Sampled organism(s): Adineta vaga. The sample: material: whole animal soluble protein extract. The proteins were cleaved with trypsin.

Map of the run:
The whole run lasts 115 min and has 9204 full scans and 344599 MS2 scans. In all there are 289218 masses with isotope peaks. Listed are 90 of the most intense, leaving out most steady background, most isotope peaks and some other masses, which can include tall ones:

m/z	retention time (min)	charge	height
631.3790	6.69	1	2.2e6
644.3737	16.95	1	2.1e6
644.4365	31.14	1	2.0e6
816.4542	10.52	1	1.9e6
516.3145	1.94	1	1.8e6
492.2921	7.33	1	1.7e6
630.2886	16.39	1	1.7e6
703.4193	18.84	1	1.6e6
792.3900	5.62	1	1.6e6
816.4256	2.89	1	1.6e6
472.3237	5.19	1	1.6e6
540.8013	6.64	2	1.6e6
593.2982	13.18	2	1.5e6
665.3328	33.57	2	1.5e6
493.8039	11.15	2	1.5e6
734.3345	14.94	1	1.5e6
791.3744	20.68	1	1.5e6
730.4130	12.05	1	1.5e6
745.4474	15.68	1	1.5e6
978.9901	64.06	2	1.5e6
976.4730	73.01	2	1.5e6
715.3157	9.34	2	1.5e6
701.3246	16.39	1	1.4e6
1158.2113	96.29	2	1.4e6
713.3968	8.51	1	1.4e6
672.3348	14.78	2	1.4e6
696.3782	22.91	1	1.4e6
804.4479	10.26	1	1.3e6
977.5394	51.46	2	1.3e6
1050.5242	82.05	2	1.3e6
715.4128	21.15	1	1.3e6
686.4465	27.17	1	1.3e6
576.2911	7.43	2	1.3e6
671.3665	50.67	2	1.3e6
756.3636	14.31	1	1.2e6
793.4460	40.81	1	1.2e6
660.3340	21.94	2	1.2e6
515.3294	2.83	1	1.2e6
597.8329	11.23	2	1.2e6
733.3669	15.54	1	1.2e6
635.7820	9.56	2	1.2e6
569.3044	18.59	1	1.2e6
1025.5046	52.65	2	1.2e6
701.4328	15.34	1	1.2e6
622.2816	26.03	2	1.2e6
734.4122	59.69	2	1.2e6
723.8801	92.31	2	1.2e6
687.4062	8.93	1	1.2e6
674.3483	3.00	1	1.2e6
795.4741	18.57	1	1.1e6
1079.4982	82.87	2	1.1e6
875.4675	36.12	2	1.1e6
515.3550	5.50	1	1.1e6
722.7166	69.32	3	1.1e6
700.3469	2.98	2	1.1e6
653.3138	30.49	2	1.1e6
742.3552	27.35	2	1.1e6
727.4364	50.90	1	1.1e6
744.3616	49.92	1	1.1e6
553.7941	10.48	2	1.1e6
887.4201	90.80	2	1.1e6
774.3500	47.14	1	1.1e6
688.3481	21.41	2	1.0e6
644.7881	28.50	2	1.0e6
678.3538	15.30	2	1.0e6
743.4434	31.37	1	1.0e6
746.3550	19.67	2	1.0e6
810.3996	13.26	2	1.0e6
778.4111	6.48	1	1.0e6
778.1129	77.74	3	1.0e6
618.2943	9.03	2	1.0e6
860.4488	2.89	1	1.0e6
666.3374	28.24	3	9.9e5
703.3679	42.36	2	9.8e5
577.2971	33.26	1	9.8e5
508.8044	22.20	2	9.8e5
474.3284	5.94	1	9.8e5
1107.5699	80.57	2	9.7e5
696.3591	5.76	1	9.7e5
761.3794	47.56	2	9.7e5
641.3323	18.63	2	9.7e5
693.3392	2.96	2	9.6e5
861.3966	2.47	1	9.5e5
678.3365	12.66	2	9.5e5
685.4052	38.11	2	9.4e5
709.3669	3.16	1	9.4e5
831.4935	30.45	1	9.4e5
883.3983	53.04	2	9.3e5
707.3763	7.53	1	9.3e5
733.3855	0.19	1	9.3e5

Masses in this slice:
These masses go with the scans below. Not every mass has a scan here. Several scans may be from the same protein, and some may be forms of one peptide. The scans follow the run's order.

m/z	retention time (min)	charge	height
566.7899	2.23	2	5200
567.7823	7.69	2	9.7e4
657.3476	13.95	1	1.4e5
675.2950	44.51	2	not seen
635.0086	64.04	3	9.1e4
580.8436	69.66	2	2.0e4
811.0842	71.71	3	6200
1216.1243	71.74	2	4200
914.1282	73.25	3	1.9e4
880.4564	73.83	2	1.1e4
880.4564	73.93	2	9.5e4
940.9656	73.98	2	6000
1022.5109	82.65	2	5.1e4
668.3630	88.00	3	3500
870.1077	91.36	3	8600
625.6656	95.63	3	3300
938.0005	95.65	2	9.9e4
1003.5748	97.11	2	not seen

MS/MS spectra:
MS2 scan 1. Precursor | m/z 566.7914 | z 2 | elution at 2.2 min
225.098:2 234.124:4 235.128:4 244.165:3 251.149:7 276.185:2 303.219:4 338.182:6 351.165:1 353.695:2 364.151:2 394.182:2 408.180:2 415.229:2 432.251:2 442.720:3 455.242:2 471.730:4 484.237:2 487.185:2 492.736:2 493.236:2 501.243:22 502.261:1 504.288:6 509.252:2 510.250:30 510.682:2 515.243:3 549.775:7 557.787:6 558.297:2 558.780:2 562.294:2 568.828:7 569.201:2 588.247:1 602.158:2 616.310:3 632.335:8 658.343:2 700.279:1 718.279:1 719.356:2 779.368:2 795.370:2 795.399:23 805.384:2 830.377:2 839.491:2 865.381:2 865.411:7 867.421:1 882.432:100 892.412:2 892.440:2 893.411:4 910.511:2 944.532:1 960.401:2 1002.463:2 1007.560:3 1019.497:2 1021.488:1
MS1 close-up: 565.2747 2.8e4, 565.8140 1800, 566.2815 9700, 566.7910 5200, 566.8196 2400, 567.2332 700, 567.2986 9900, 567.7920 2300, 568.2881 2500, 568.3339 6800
Proposed peptide: LHSYAEEKR 90%
Ions assigned:
- 303.219: y2
- 432.251: y3
- 632.335: y5
- 795.399: y6
- 882.432: y7
- 1019.497: y8
- 510.250: y8(2+)
- 251.149: b2
- 338.182: b3
- 501.243: b4
- 351.165: b6(2+)
- 830.377: b7
- 415.229: y3-17
- 865.411: y7-17
- 1002.463: y8-17
- 557.787: precursor-18(2+)
- 225.098: internal HS
- 364.151: internal YAE

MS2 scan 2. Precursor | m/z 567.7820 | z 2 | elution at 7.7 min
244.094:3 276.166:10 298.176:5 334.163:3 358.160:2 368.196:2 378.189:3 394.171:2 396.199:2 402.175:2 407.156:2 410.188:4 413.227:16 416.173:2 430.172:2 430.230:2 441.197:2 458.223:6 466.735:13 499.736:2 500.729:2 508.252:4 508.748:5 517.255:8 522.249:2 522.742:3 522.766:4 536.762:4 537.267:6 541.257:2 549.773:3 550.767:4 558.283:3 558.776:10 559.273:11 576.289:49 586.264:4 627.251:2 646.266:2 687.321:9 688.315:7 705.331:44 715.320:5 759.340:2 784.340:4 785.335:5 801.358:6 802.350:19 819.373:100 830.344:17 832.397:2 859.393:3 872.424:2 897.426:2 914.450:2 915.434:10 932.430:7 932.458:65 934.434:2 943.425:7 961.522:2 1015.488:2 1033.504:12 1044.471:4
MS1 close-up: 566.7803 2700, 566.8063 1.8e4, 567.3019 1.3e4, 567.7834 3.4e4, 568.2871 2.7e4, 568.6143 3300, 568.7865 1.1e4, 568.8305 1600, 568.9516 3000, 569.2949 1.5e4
Proposed peptide: TTLNEYHTR 99%
Ions assigned:
- 276.166: y2
- 413.227: y3
- 576.289: y4
- 705.331: y5
- 819.373: y6
- 410.188: y6(2+)
- 932.458: y7
- 466.735: y7(2+)
- 1033.504: y8
- 517.255: y8(2+)
- 430.230: b4
- 559.273: b5
- 859.393: b7
- 396.199: y3-17
- 558.283: y4-18
- 687.321: y5-18
- 801.358: y6-18
- 802.350: y6-17
- 914.450: y7-18
- 915.434: y7-17
- 458.223: y7-17(2+)
- 1015.488: y8-18
- 508.252: y8-18(2+)
- 508.748: y8-17(2+)
- 298.176: b3-18
- 541.257: b5-18
- 558.776: precursor-18(2+)
- 244.094: internal NE
- 402.175: internal YHT
- 407.156: internal NEY
- 430.172: internal EYH

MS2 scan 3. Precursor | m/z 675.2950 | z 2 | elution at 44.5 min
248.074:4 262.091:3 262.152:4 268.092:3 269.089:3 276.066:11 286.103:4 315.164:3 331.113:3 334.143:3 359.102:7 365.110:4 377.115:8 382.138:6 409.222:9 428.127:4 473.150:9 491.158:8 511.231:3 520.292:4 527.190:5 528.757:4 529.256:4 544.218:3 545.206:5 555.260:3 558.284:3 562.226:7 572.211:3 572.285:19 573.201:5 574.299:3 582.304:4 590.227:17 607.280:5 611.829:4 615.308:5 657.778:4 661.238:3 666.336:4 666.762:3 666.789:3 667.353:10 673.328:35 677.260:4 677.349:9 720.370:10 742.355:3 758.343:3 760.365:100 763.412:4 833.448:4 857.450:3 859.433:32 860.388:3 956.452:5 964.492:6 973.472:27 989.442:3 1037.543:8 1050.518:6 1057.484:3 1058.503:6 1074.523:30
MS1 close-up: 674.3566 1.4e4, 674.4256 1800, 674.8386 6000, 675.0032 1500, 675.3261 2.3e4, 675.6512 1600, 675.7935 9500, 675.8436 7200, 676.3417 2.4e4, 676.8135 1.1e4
Proposed peptide: DC(cam)TNVSTYFSR 99%
Ions assigned:
- 262.152: y2
- 409.222: y3
- 572.285: y4
- 673.328: y5
- 760.365: y6
- 859.433: y7
- 973.472: y8
- 1074.523: y9
- 276.066: b2
- 377.115: b3
- 491.158: b4
- 590.227: b5
- 677.260: b6
- 555.260: y4-17
- 742.355: y6-18
- 956.452: y8-17
- 528.757: y9-18(2+)
- 529.256: y9-17(2+)
- 359.102: b3-18
- 473.150: b4-18
- 572.211: b5-18
- 573.201: b5-17
- 248.074: a2
- 666.789: precursor-17(2+)

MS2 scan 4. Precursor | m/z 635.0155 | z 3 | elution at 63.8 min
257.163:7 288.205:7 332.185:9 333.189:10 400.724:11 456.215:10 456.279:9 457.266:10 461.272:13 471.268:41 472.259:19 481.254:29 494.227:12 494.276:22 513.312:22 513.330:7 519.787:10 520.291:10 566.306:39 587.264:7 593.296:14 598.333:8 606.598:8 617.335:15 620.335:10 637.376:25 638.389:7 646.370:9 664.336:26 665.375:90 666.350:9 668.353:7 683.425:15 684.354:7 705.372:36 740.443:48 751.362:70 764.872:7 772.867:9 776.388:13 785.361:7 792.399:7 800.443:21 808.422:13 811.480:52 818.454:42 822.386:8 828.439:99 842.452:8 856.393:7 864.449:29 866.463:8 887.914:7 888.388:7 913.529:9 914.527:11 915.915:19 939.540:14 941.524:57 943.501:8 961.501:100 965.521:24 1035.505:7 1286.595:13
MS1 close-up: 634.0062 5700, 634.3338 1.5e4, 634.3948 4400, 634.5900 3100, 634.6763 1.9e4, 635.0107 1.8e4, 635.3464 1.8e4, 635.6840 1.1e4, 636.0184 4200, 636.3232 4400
Proposed peptide: no confident match
A peptide near this m/z would explain some peaks: LHTAAPNLFQAGGLPAGLR, charge 3, m/z 635.35; its peaks: y2 288.205, b5 494.276, y5 513.312, b7 705.372, y8 740.443, y9 811.480, b8 818.454, y10 939.540, b9 965.521

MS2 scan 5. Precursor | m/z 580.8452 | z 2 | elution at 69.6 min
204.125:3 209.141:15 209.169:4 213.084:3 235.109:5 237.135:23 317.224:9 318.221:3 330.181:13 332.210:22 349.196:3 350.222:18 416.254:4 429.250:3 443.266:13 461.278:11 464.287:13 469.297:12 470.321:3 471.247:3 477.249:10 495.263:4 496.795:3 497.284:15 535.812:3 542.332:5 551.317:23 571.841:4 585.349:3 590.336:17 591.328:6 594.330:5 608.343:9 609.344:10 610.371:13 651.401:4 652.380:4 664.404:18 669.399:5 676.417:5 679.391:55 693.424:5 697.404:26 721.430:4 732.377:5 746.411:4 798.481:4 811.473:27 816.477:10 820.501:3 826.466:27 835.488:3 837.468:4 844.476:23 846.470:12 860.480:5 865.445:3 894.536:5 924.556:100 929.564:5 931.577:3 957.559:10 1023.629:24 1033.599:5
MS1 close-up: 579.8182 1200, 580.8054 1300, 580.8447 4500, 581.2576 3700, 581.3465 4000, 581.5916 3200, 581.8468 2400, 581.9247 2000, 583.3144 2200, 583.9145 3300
Proposed peptide: HVLFLSFIGK 99%
Ions assigned:
- 464.287: y4
- 551.317: y5
- 664.404: y6
- 811.473: y7
- 924.556: y8
- 1023.629: y9
- 237.135: b2
- 350.222: b3
- 497.284: b4
- 610.371: b5
- 697.404: b6
- 844.476: b7
- 957.559: b8
- 332.210: b3-18
- 679.391: b6-18
- 826.466: b7-18
- 209.141: a2
- 469.297: a4
- 816.477: a7
- 929.564: a8
- 571.841: precursor-18(2+)
- 235.109: internal SF
- 461.278: internal LFLS
- 495.263: internal FLSF

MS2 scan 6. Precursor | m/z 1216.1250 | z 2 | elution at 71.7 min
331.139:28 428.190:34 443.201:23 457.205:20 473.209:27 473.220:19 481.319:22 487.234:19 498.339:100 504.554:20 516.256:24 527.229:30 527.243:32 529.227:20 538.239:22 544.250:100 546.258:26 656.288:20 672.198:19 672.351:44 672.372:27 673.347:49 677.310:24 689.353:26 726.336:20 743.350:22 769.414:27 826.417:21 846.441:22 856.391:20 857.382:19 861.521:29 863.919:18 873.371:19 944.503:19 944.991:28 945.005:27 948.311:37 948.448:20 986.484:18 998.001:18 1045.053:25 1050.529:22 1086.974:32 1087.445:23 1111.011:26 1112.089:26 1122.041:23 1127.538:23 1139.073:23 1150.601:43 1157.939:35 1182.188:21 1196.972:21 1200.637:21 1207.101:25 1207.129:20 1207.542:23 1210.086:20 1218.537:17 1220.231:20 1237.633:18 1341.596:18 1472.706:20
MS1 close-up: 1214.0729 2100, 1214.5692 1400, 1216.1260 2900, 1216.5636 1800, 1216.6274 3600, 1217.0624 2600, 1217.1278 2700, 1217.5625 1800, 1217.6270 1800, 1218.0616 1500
Proposed peptide: TNAWAKPGWSENVEYTVPLIR 90%
Ions assigned:
- 498.339: y4
- 861.521: y7
- 944.503: y16(2+)
- 473.209: b4
- 544.250: b5
- 672.351: b6
- 826.417: b8
- 481.319: y4-17
- 527.229: b5-17
- 516.256: a5
- 1207.129: precursor-18(2+)
- 331.139: internal GWS
- 428.190: internal PGWS
- 443.201: internal NAWA
- 945.005: y16(2+)+i

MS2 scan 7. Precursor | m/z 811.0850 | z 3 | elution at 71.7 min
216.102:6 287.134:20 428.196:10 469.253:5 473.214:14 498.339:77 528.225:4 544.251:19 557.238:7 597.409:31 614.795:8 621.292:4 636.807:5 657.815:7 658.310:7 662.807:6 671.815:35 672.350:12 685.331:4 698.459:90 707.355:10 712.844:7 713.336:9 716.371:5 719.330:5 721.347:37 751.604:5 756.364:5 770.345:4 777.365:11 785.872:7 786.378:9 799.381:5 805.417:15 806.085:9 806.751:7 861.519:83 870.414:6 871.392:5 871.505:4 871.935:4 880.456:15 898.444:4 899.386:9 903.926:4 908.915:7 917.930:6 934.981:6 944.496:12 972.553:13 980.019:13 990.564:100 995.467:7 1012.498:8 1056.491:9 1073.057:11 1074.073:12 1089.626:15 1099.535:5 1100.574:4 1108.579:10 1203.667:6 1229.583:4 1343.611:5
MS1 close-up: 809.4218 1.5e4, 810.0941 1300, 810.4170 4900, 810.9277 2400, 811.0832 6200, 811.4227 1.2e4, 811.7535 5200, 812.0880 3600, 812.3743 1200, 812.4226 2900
Same neutral mass as scan 6, in a different charge state and at about the same time. The peaks in common include scan 6's b4, b5, b6, y4, y7 and y16(2+).
Proposed peptide: TNAWAKPGWSENVEYTVPLIR 99%
Ions assigned:
- 498.339: y4
- 597.409: y5
- 698.459: y6
- 861.519: y7
- 990.564: y8
- 1089.626: y9
- 1203.667: y10
- 880.456: y15(2+)
- 944.496: y16(2+)
- 980.019: y17(2+)
- 1073.057: y18(2+)
- 1108.579: y19(2+)
- 216.102: b2
- 287.134: b3
- 473.214: b4
- 544.251: b5
- 672.350: b6
- 1012.498: b9
- 1099.535: b10
- 614.795: b11(2+)
- 671.815: b12(2+)
- 721.347: b13(2+)
- 785.872: b14(2+)
- 917.930: b16(2+)
- 972.553: y8-18
- 871.935: y15-17(2+)
- 995.467: b9-17
- 662.807: b12-18(2+)
- 712.844: b13-17(2+)
- 777.365: b14-17(2+)
- 908.915: b16-18(2+)
- 805.417: precursor-17(3+)
- 428.196: internal PGWS
- 469.253: internal KPGW
- 557.238: internal PGWSE
- 786.378: b14(2+)+i

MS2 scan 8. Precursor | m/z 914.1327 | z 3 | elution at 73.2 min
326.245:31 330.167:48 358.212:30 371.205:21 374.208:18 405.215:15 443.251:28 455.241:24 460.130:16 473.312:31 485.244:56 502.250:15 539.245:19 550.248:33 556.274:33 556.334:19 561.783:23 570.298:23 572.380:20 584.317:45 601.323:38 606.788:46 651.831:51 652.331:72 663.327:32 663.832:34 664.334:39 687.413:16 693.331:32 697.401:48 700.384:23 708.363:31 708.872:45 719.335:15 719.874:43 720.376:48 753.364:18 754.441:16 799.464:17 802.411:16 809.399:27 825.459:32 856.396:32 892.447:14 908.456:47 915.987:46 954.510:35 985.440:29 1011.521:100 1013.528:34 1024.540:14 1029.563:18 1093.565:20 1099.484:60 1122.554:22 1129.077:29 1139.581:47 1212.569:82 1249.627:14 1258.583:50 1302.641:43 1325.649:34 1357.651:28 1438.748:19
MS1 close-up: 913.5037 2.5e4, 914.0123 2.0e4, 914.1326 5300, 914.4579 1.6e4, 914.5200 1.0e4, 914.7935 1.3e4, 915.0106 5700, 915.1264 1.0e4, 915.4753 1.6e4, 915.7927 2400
Proposed peptide: (ac)-SINQAHYEGGLLLYQGEQIVNHSK 99%
Ions assigned:
- 371.205: y3
- 584.317: y5
- 697.401: y6
- 825.459: y7
- 954.510: y8
- 1011.521: y9
- 1139.581: y10
- 570.298: y10(2+)
- 1302.641: y11
- 651.831: y11(2+)
- 708.363: y12(2+)
- 1024.540: y18(2+)
- 1249.627: y22(2+)
- 485.244: b4
- 556.274: b5
- 693.331: b6
- 856.396: b7
- 985.440: b8
- 1099.484: b10
- 550.248: b10(2+)
- 1212.569: b11
- 606.788: b11(2+)
- 1325.649: b12
- 663.327: b12(2+)
- 1438.748: b13
- 719.874: b13(2+)
- 1122.554: y10-17
- 561.783: y10-17(2+)
- 539.245: b5-17
- 908.456: precursor-17(3+)
- 405.215: internal LYQ
- 652.331: y11(2+)+i
- 663.832: b12(2+)+i
- 664.334: b12(2+)+2i
- 720.376: b13(2+)+i

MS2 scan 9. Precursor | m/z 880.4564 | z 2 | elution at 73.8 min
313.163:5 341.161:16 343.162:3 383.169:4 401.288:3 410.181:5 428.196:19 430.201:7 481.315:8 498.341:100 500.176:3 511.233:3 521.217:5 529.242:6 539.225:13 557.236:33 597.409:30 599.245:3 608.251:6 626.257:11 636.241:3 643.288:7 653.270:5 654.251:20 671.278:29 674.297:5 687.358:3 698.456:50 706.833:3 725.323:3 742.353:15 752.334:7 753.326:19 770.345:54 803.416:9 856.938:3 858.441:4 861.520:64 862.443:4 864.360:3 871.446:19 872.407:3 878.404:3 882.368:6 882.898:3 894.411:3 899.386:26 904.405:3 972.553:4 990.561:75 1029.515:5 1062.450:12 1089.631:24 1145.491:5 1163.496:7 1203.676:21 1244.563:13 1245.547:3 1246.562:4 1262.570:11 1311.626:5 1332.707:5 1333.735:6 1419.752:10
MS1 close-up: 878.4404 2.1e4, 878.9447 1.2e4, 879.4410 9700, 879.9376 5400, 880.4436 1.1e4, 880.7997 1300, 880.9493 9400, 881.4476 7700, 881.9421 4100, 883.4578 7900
Against scan 7, the neutral mass is about 671.33 Da lighter. The peaks in common include scan 7's y4, y5, y6, y7, y8, y9 and y10. Moved by the same mass: scan 7's b9 to 341.161 (b3 here), b10 to 428.196 (b4 here).
Proposed peptide: PGWSENVEYTVPLIR 99%
Ions assigned:
- 401.288: y3
- 498.341: y4
- 597.409: y5
- 698.456: y6
- 861.520: y7
- 990.561: y8
- 1089.631: y9
- 1203.676: y10
- 1332.707: y11
- 1419.752: y12
- 803.416: y13(2+)
- 341.161: b3
- 428.196: b4
- 557.236: b5
- 671.278: b6
- 770.345: b7
- 899.386: b8
- 1062.450: b9
- 1163.496: b10
- 1262.570: b11
- 481.315: y4-17
- 972.553: y8-18
- 410.181: b4-18
- 539.225: b5-18
- 653.270: b6-18
- 654.251: b6-17
- 752.334: b7-18
- 753.326: b7-17
- 882.368: b8-17
- 1145.491: b10-18
- 1244.563: b11-18
- 1245.547: b11-17
- 313.163: a3
- 529.242: a5
- 643.288: a6
- 742.353: a7
- 871.446: precursor-18(2+)
- 343.162: internal ENV

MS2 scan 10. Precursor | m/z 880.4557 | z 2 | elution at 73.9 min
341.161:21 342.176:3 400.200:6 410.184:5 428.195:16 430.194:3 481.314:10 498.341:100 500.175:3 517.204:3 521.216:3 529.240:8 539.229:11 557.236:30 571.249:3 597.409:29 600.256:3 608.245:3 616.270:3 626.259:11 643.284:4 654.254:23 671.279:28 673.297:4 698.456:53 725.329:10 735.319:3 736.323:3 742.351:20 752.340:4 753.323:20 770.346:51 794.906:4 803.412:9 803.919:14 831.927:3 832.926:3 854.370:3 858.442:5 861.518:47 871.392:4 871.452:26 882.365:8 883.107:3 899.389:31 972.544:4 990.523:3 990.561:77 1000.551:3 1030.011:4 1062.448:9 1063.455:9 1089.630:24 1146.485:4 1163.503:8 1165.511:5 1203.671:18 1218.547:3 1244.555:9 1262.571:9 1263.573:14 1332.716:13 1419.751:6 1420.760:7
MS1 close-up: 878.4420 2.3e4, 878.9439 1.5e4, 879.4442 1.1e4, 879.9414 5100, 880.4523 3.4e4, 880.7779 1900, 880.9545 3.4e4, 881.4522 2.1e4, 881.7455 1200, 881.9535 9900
Same precursor as scan 9 and at about the same time. The peaks in common include that scan's y6, y7, y8, y9, y10, y11, y12 and y13(2+).
Proposed peptide: PGWSENVEYTVPLIR 99%
Ions assigned:
- 498.341: y4
- 597.409: y5
- 698.456: y6
- 861.518: y7
- 990.561: y8
- 1089.630: y9
- 1203.671: y10
- 1332.716: y11
- 1419.751: y12
- 803.412: y13(2+)
- 831.927: y14(2+)
- 341.161: b3
- 428.195: b4
- 557.236: b5
- 671.279: b6
- 770.346: b7
- 899.389: b8
- 1062.448: b9
- 1163.503: b10
- 1262.571: b11
- 481.314: y4-17
- 972.544: y8-18
- 794.906: y13-17(2+)
- 410.184: b4-18
- 539.229: b5-18
- 654.254: b6-17
- 752.340: b7-18
- 753.323: b7-17
- 882.365: b8-17
- 1146.485: b10-17
- 1244.555: b11-18
- 400.200: a4
- 529.240: a5
- 643.284: a6
- 742.351: a7
- 871.392: a8
- 871.452: precursor-18(2+)
- 430.194: internal SENV
- 517.204: internal WSEN
- 803.919: y13(2+)+i
- 1063.455: b9+i
- 1263.573: b11+i
- 1420.760: y12+i

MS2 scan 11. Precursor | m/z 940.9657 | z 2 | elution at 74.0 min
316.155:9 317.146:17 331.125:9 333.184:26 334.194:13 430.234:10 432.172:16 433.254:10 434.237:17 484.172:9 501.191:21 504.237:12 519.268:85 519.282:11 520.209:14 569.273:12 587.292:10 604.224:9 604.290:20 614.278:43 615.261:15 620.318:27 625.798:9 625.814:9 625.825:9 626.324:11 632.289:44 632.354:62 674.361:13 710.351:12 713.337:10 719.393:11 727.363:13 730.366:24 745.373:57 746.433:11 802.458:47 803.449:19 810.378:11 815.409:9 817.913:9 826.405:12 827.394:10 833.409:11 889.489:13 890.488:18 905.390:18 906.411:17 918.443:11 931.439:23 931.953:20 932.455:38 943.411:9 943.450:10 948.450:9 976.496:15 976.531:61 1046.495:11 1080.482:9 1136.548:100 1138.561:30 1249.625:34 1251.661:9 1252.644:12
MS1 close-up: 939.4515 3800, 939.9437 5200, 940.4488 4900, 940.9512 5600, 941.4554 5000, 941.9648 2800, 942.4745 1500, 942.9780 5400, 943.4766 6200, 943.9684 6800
Proposed peptide: TQSDSLLC(cam)SSGLIWSAR 99%
Ions assigned:
- 333.184: y3
- 519.268: y4
- 632.354: y5
- 802.458: y7
- 889.489: y8
- 976.531: y9
- 1136.548: y10
- 1249.625: y11
- 826.405: y15(2+)
- 317.146: b3
- 432.172: b4
- 632.289: b6
- 745.373: b7
- 501.191: b5-18
- 614.278: b6-18
- 615.261: b6-17
- 727.363: b7-18
- 604.290: a6
- 931.953: precursor-18(2+)
- 932.455: precursor-17(2+)
- 331.125: internal QSD

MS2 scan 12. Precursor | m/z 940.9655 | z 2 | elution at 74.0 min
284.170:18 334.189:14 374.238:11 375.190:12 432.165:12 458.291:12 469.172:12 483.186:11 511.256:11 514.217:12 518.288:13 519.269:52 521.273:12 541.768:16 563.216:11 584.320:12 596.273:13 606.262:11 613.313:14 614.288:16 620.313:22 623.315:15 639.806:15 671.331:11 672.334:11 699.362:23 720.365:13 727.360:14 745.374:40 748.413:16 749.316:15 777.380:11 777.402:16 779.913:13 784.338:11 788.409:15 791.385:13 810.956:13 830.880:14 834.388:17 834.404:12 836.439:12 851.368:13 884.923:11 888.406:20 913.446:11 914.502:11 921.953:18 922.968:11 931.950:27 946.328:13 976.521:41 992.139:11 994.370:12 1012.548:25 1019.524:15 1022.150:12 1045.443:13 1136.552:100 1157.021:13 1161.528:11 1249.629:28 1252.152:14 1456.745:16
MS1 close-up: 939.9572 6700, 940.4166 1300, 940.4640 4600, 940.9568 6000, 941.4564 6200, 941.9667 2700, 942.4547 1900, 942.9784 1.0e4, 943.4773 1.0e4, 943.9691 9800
Same precursor as scan 11 and at about the same time. Recurring here: scan 11's b7, y4, y9, y10 and y11.
Proposed peptide: TQSDSLLC(cam)SSGLIWSAR 90%
Ions assigned:
- 519.269: y4
- 976.521: y9
- 1136.552: y10
- 1249.629: y11
- 745.374: b7
- 727.360: b7-18
- 931.950: precursor-18(2+)

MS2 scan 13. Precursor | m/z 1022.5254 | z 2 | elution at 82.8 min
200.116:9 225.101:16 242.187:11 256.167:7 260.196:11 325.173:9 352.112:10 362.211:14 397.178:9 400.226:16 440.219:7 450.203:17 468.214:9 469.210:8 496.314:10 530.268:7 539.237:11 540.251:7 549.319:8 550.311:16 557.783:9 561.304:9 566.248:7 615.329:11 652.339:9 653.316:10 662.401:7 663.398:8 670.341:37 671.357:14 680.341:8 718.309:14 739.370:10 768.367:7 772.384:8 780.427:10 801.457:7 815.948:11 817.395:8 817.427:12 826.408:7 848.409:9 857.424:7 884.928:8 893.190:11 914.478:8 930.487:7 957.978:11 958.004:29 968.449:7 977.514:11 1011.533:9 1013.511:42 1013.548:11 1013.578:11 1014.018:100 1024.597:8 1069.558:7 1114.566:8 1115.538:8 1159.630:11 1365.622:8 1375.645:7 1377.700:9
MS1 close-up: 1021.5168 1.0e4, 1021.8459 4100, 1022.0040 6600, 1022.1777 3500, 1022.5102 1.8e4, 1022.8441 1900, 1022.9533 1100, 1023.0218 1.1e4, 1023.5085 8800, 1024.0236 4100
Proposed peptide: no peptide assigned

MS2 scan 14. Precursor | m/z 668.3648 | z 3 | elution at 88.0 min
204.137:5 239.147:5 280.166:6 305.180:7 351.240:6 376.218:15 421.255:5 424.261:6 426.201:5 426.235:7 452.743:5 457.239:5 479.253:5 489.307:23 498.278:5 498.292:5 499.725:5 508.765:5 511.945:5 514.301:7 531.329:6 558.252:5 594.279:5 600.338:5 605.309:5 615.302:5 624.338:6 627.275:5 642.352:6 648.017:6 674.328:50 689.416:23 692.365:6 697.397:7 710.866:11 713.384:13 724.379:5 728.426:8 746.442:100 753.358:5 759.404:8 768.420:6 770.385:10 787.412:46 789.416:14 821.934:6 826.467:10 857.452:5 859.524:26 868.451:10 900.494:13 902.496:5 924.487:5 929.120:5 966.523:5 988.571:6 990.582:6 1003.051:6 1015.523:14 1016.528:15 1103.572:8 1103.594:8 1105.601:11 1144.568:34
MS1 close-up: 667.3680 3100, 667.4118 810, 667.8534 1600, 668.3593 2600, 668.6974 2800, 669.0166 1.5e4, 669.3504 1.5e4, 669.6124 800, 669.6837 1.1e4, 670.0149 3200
Proposed peptide: KALNSC(cam)ILDEIGSIIATGK 99%
Ions assigned:
- 204.137: y2
- 305.180: y3
- 376.218: y4
- 489.307: y5
- 689.416: y7
- 746.442: y8
- 859.524: y9
- 988.571: y10
- 1103.594: y11
- 902.496: y17(2+)
- 514.301: b5
- 674.328: b6
- 787.412: b7
- 900.494: b8
- 1015.523: b9
- 1144.568: b10
- 728.426: y8-18
- 421.255: y9-18(2+)
- 600.338: y12-17(2+)
- 770.385: b7-17
- 1016.528: b9+i

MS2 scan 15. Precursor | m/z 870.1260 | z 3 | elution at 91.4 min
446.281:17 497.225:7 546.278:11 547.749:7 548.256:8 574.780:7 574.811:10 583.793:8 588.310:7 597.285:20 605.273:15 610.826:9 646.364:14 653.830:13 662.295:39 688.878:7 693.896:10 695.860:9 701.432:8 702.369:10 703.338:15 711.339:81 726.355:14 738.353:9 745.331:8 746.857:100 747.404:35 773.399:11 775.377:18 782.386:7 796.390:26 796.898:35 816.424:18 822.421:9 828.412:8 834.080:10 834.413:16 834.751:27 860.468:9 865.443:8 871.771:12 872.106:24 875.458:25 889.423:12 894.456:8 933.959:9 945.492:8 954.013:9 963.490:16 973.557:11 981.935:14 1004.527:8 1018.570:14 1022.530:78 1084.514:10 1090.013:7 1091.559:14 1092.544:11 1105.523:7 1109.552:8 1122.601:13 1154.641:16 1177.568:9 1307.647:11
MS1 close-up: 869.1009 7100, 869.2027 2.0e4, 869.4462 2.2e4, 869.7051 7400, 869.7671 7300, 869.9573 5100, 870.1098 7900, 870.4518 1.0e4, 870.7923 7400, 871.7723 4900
Proposed peptide: none found

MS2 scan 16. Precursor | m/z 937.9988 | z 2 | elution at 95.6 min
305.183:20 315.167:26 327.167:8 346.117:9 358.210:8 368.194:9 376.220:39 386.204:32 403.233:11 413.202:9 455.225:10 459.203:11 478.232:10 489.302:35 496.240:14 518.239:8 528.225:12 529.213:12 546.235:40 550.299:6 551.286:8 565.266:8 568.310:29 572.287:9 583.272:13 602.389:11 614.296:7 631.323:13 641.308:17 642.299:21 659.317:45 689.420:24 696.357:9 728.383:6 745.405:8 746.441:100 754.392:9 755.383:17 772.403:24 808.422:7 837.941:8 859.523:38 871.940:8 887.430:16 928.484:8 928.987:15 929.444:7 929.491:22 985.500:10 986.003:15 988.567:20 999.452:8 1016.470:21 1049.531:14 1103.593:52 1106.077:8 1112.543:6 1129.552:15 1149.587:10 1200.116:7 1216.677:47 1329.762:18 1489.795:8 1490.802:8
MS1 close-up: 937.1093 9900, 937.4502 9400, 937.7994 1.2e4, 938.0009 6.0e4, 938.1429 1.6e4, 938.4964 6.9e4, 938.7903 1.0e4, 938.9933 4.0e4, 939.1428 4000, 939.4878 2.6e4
Compared with scan 14, this peptide measures about 128.09 Da lighter. The peaks in common include that scan's y3, y4, y5, y7, y8, y9, y10 and y11. Moved by the same mass: scan 14's b5 to 386.204 (b4 here), b6 to 546.235 (b5 here), b7 to 659.317 (b6 here), b8 to 772.403 (b7 here), b9 to 887.430 (b8 here).
Proposed peptide: ALNSC(cam)ILDEIGSIIATGK 99%
Ions assigned:
- 305.183: y3
- 376.220: y4
- 489.302: y5
- 602.389: y6
- 689.420: y7
- 746.441: y8
- 859.523: y9
- 988.567: y10
- 1103.593: y11
- 1216.677: y12
- 1329.762: y13
- 1489.795: y14
- 745.405: y14(2+)
- 386.204: b4
- 546.235: b5
- 659.317: b6
- 772.403: b7
- 887.430: b8
- 1016.470: b9
- 1129.552: b10
- 358.210: y4-18
- 368.194: b4-18
- 528.225: b5-18
- 529.213: b5-17
- 641.308: b6-18
- 642.299: b6-17
- 754.392: b7-18
- 755.383: b7-17
- 999.452: b9-17
- 1112.543: b10-17
- 518.239: a5
- 631.323: a6
- 928.987: precursor-18(2+)
- 929.491: precursor-17(2+)
- 315.167: internal LNS
- 1490.802: y14+i

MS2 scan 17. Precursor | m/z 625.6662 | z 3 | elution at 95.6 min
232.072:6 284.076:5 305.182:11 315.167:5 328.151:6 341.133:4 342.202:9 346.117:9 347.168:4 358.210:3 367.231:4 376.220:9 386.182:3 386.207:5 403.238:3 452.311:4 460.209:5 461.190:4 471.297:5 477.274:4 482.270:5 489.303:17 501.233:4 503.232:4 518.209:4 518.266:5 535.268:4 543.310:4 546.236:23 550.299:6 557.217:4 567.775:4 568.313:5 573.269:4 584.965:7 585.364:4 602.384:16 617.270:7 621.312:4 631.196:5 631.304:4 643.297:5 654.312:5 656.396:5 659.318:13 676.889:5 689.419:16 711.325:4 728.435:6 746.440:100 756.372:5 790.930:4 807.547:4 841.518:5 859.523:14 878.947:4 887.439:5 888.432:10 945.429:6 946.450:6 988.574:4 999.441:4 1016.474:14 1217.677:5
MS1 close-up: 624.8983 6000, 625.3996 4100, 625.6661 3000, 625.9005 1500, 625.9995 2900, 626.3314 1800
The same neutral mass as scan 16, in a different charge state and at about the same time. The peaks in common include that scan's y3, y4, y5, y6, y7, y8, y9 and y10.
Proposed peptide: ALNSC(cam)ILDEIGSIIATGK 99%
Ions assigned:
- 305.182: y3
- 376.220: y4
- 489.303: y5
- 602.384: y6
- 689.419: y7
- 746.440: y8
- 859.523: y9
- 988.574: y10
- 386.207: b4
- 546.236: b5
- 659.318: b6
- 887.439: b8
- 1016.474: b9
- 358.210: y4-18
- 471.297: y5-18
- 585.364: y6-17
- 728.435: y8-18
- 841.518: y9-18
- 999.441: b9-17
- 315.167: internal LNS
- 342.202: internal ILD

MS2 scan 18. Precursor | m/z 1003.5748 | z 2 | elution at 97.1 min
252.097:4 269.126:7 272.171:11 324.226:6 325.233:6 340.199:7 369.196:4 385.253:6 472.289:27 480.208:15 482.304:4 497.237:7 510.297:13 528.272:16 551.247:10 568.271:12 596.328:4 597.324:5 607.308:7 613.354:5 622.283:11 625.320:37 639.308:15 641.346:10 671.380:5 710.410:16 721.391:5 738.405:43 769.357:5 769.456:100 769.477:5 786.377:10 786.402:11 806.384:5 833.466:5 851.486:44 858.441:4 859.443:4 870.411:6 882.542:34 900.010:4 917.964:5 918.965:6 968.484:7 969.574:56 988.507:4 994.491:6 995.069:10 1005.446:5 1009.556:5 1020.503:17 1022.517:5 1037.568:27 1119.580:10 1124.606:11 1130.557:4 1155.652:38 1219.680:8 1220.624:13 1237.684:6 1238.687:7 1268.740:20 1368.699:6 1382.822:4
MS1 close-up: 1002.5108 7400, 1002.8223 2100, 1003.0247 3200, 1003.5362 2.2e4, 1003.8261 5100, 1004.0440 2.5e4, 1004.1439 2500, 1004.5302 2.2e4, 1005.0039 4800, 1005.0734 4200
Proposed peptide: no peptide assigned
A peptide near this m/z would explain some peaks: NGPVEAAFTVYADFLTYK, charge 2, m/z 1003.50; its peaks: b3 269.126, b5 497.237, b6 568.271, b7 639.308, y5 671.380, b8 786.377, y6 786.402, y8 1020.503, y9 1119.580, y10 1220.624

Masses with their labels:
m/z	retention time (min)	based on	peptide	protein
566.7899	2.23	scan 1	LHSYAEEKR	Serine/threonine-protein kinase RIO3 (A0A815TMQ8)
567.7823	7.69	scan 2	TTLNEYHTR	Serine/threonine-protein kinase RIO3 (A0A815TMQ8)
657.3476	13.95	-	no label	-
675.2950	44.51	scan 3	DC(cam)TNVSTYFSR	Serine/threonine-protein kinase RIO3 (A0A815TMQ8)
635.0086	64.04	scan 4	no label	-
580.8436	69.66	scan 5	HVLFLSFIGK	Serine/threonine-protein kinase RIO3 (A0A815TMQ8)
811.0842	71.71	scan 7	TNAWAKPGWSENVEYTVPLIR	NIPSNAP domain-containing protein (A0A814U883)
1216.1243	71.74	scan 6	TNAWAKPGWSENVEYTVPLIR	NIPSNAP domain-containing protein (A0A814U883)
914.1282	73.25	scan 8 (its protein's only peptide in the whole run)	(ac)-SINQAHYEGGLLLYQGEQIVNHSK	GRAM domain-containing protein (A0A818NFQ1) (rests on one peptide)
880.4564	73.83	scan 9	PGWSENVEYTVPLIR	NIPSNAP domain-containing protein (A0A814U883)
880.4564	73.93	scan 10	PGWSENVEYTVPLIR	NIPSNAP domain-containing protein (A0A814U883)
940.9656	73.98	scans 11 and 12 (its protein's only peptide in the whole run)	TQSDSLLC(cam)SSGLIWSAR	Chitin-binding type-2 domain-containing protein (A0A814R441) (rests on one peptide)
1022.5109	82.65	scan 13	no label	-
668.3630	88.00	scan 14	KALNSC(cam)ILDEIGSIIATGK	Serine/threonine-protein kinase RIO3 (A0A815TMQ8)
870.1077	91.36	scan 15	no label	-
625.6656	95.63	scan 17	ALNSC(cam)ILDEIGSIIATGK	Serine/threonine-protein kinase RIO3 (A0A815TMQ8)
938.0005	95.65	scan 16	ALNSC(cam)ILDEIGSIIATGK	Serine/threonine-protein kinase RIO3 (A0A815TMQ8)
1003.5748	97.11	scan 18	no label	-

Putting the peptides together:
- Scans 1, 2, 3, 5, 14, 16 and 17: 6 peptides of Serine/threonine-protein kinase RIO3 (XAT740_LOCUS39938, A0A815TMQ8, Adineta ricciae). These scans cover residues 234-242, 269-287, 315-323, 376-385 and 463-473 of its 593 residues.
- Scans 6, 7, 9 and 10: 2 peptides of NIPSNAP domain-containing protein (EDS130_LOCUS23681, A0A814U883, Adineta ricciae). These scans cover residues 232-252 of its 268 residues.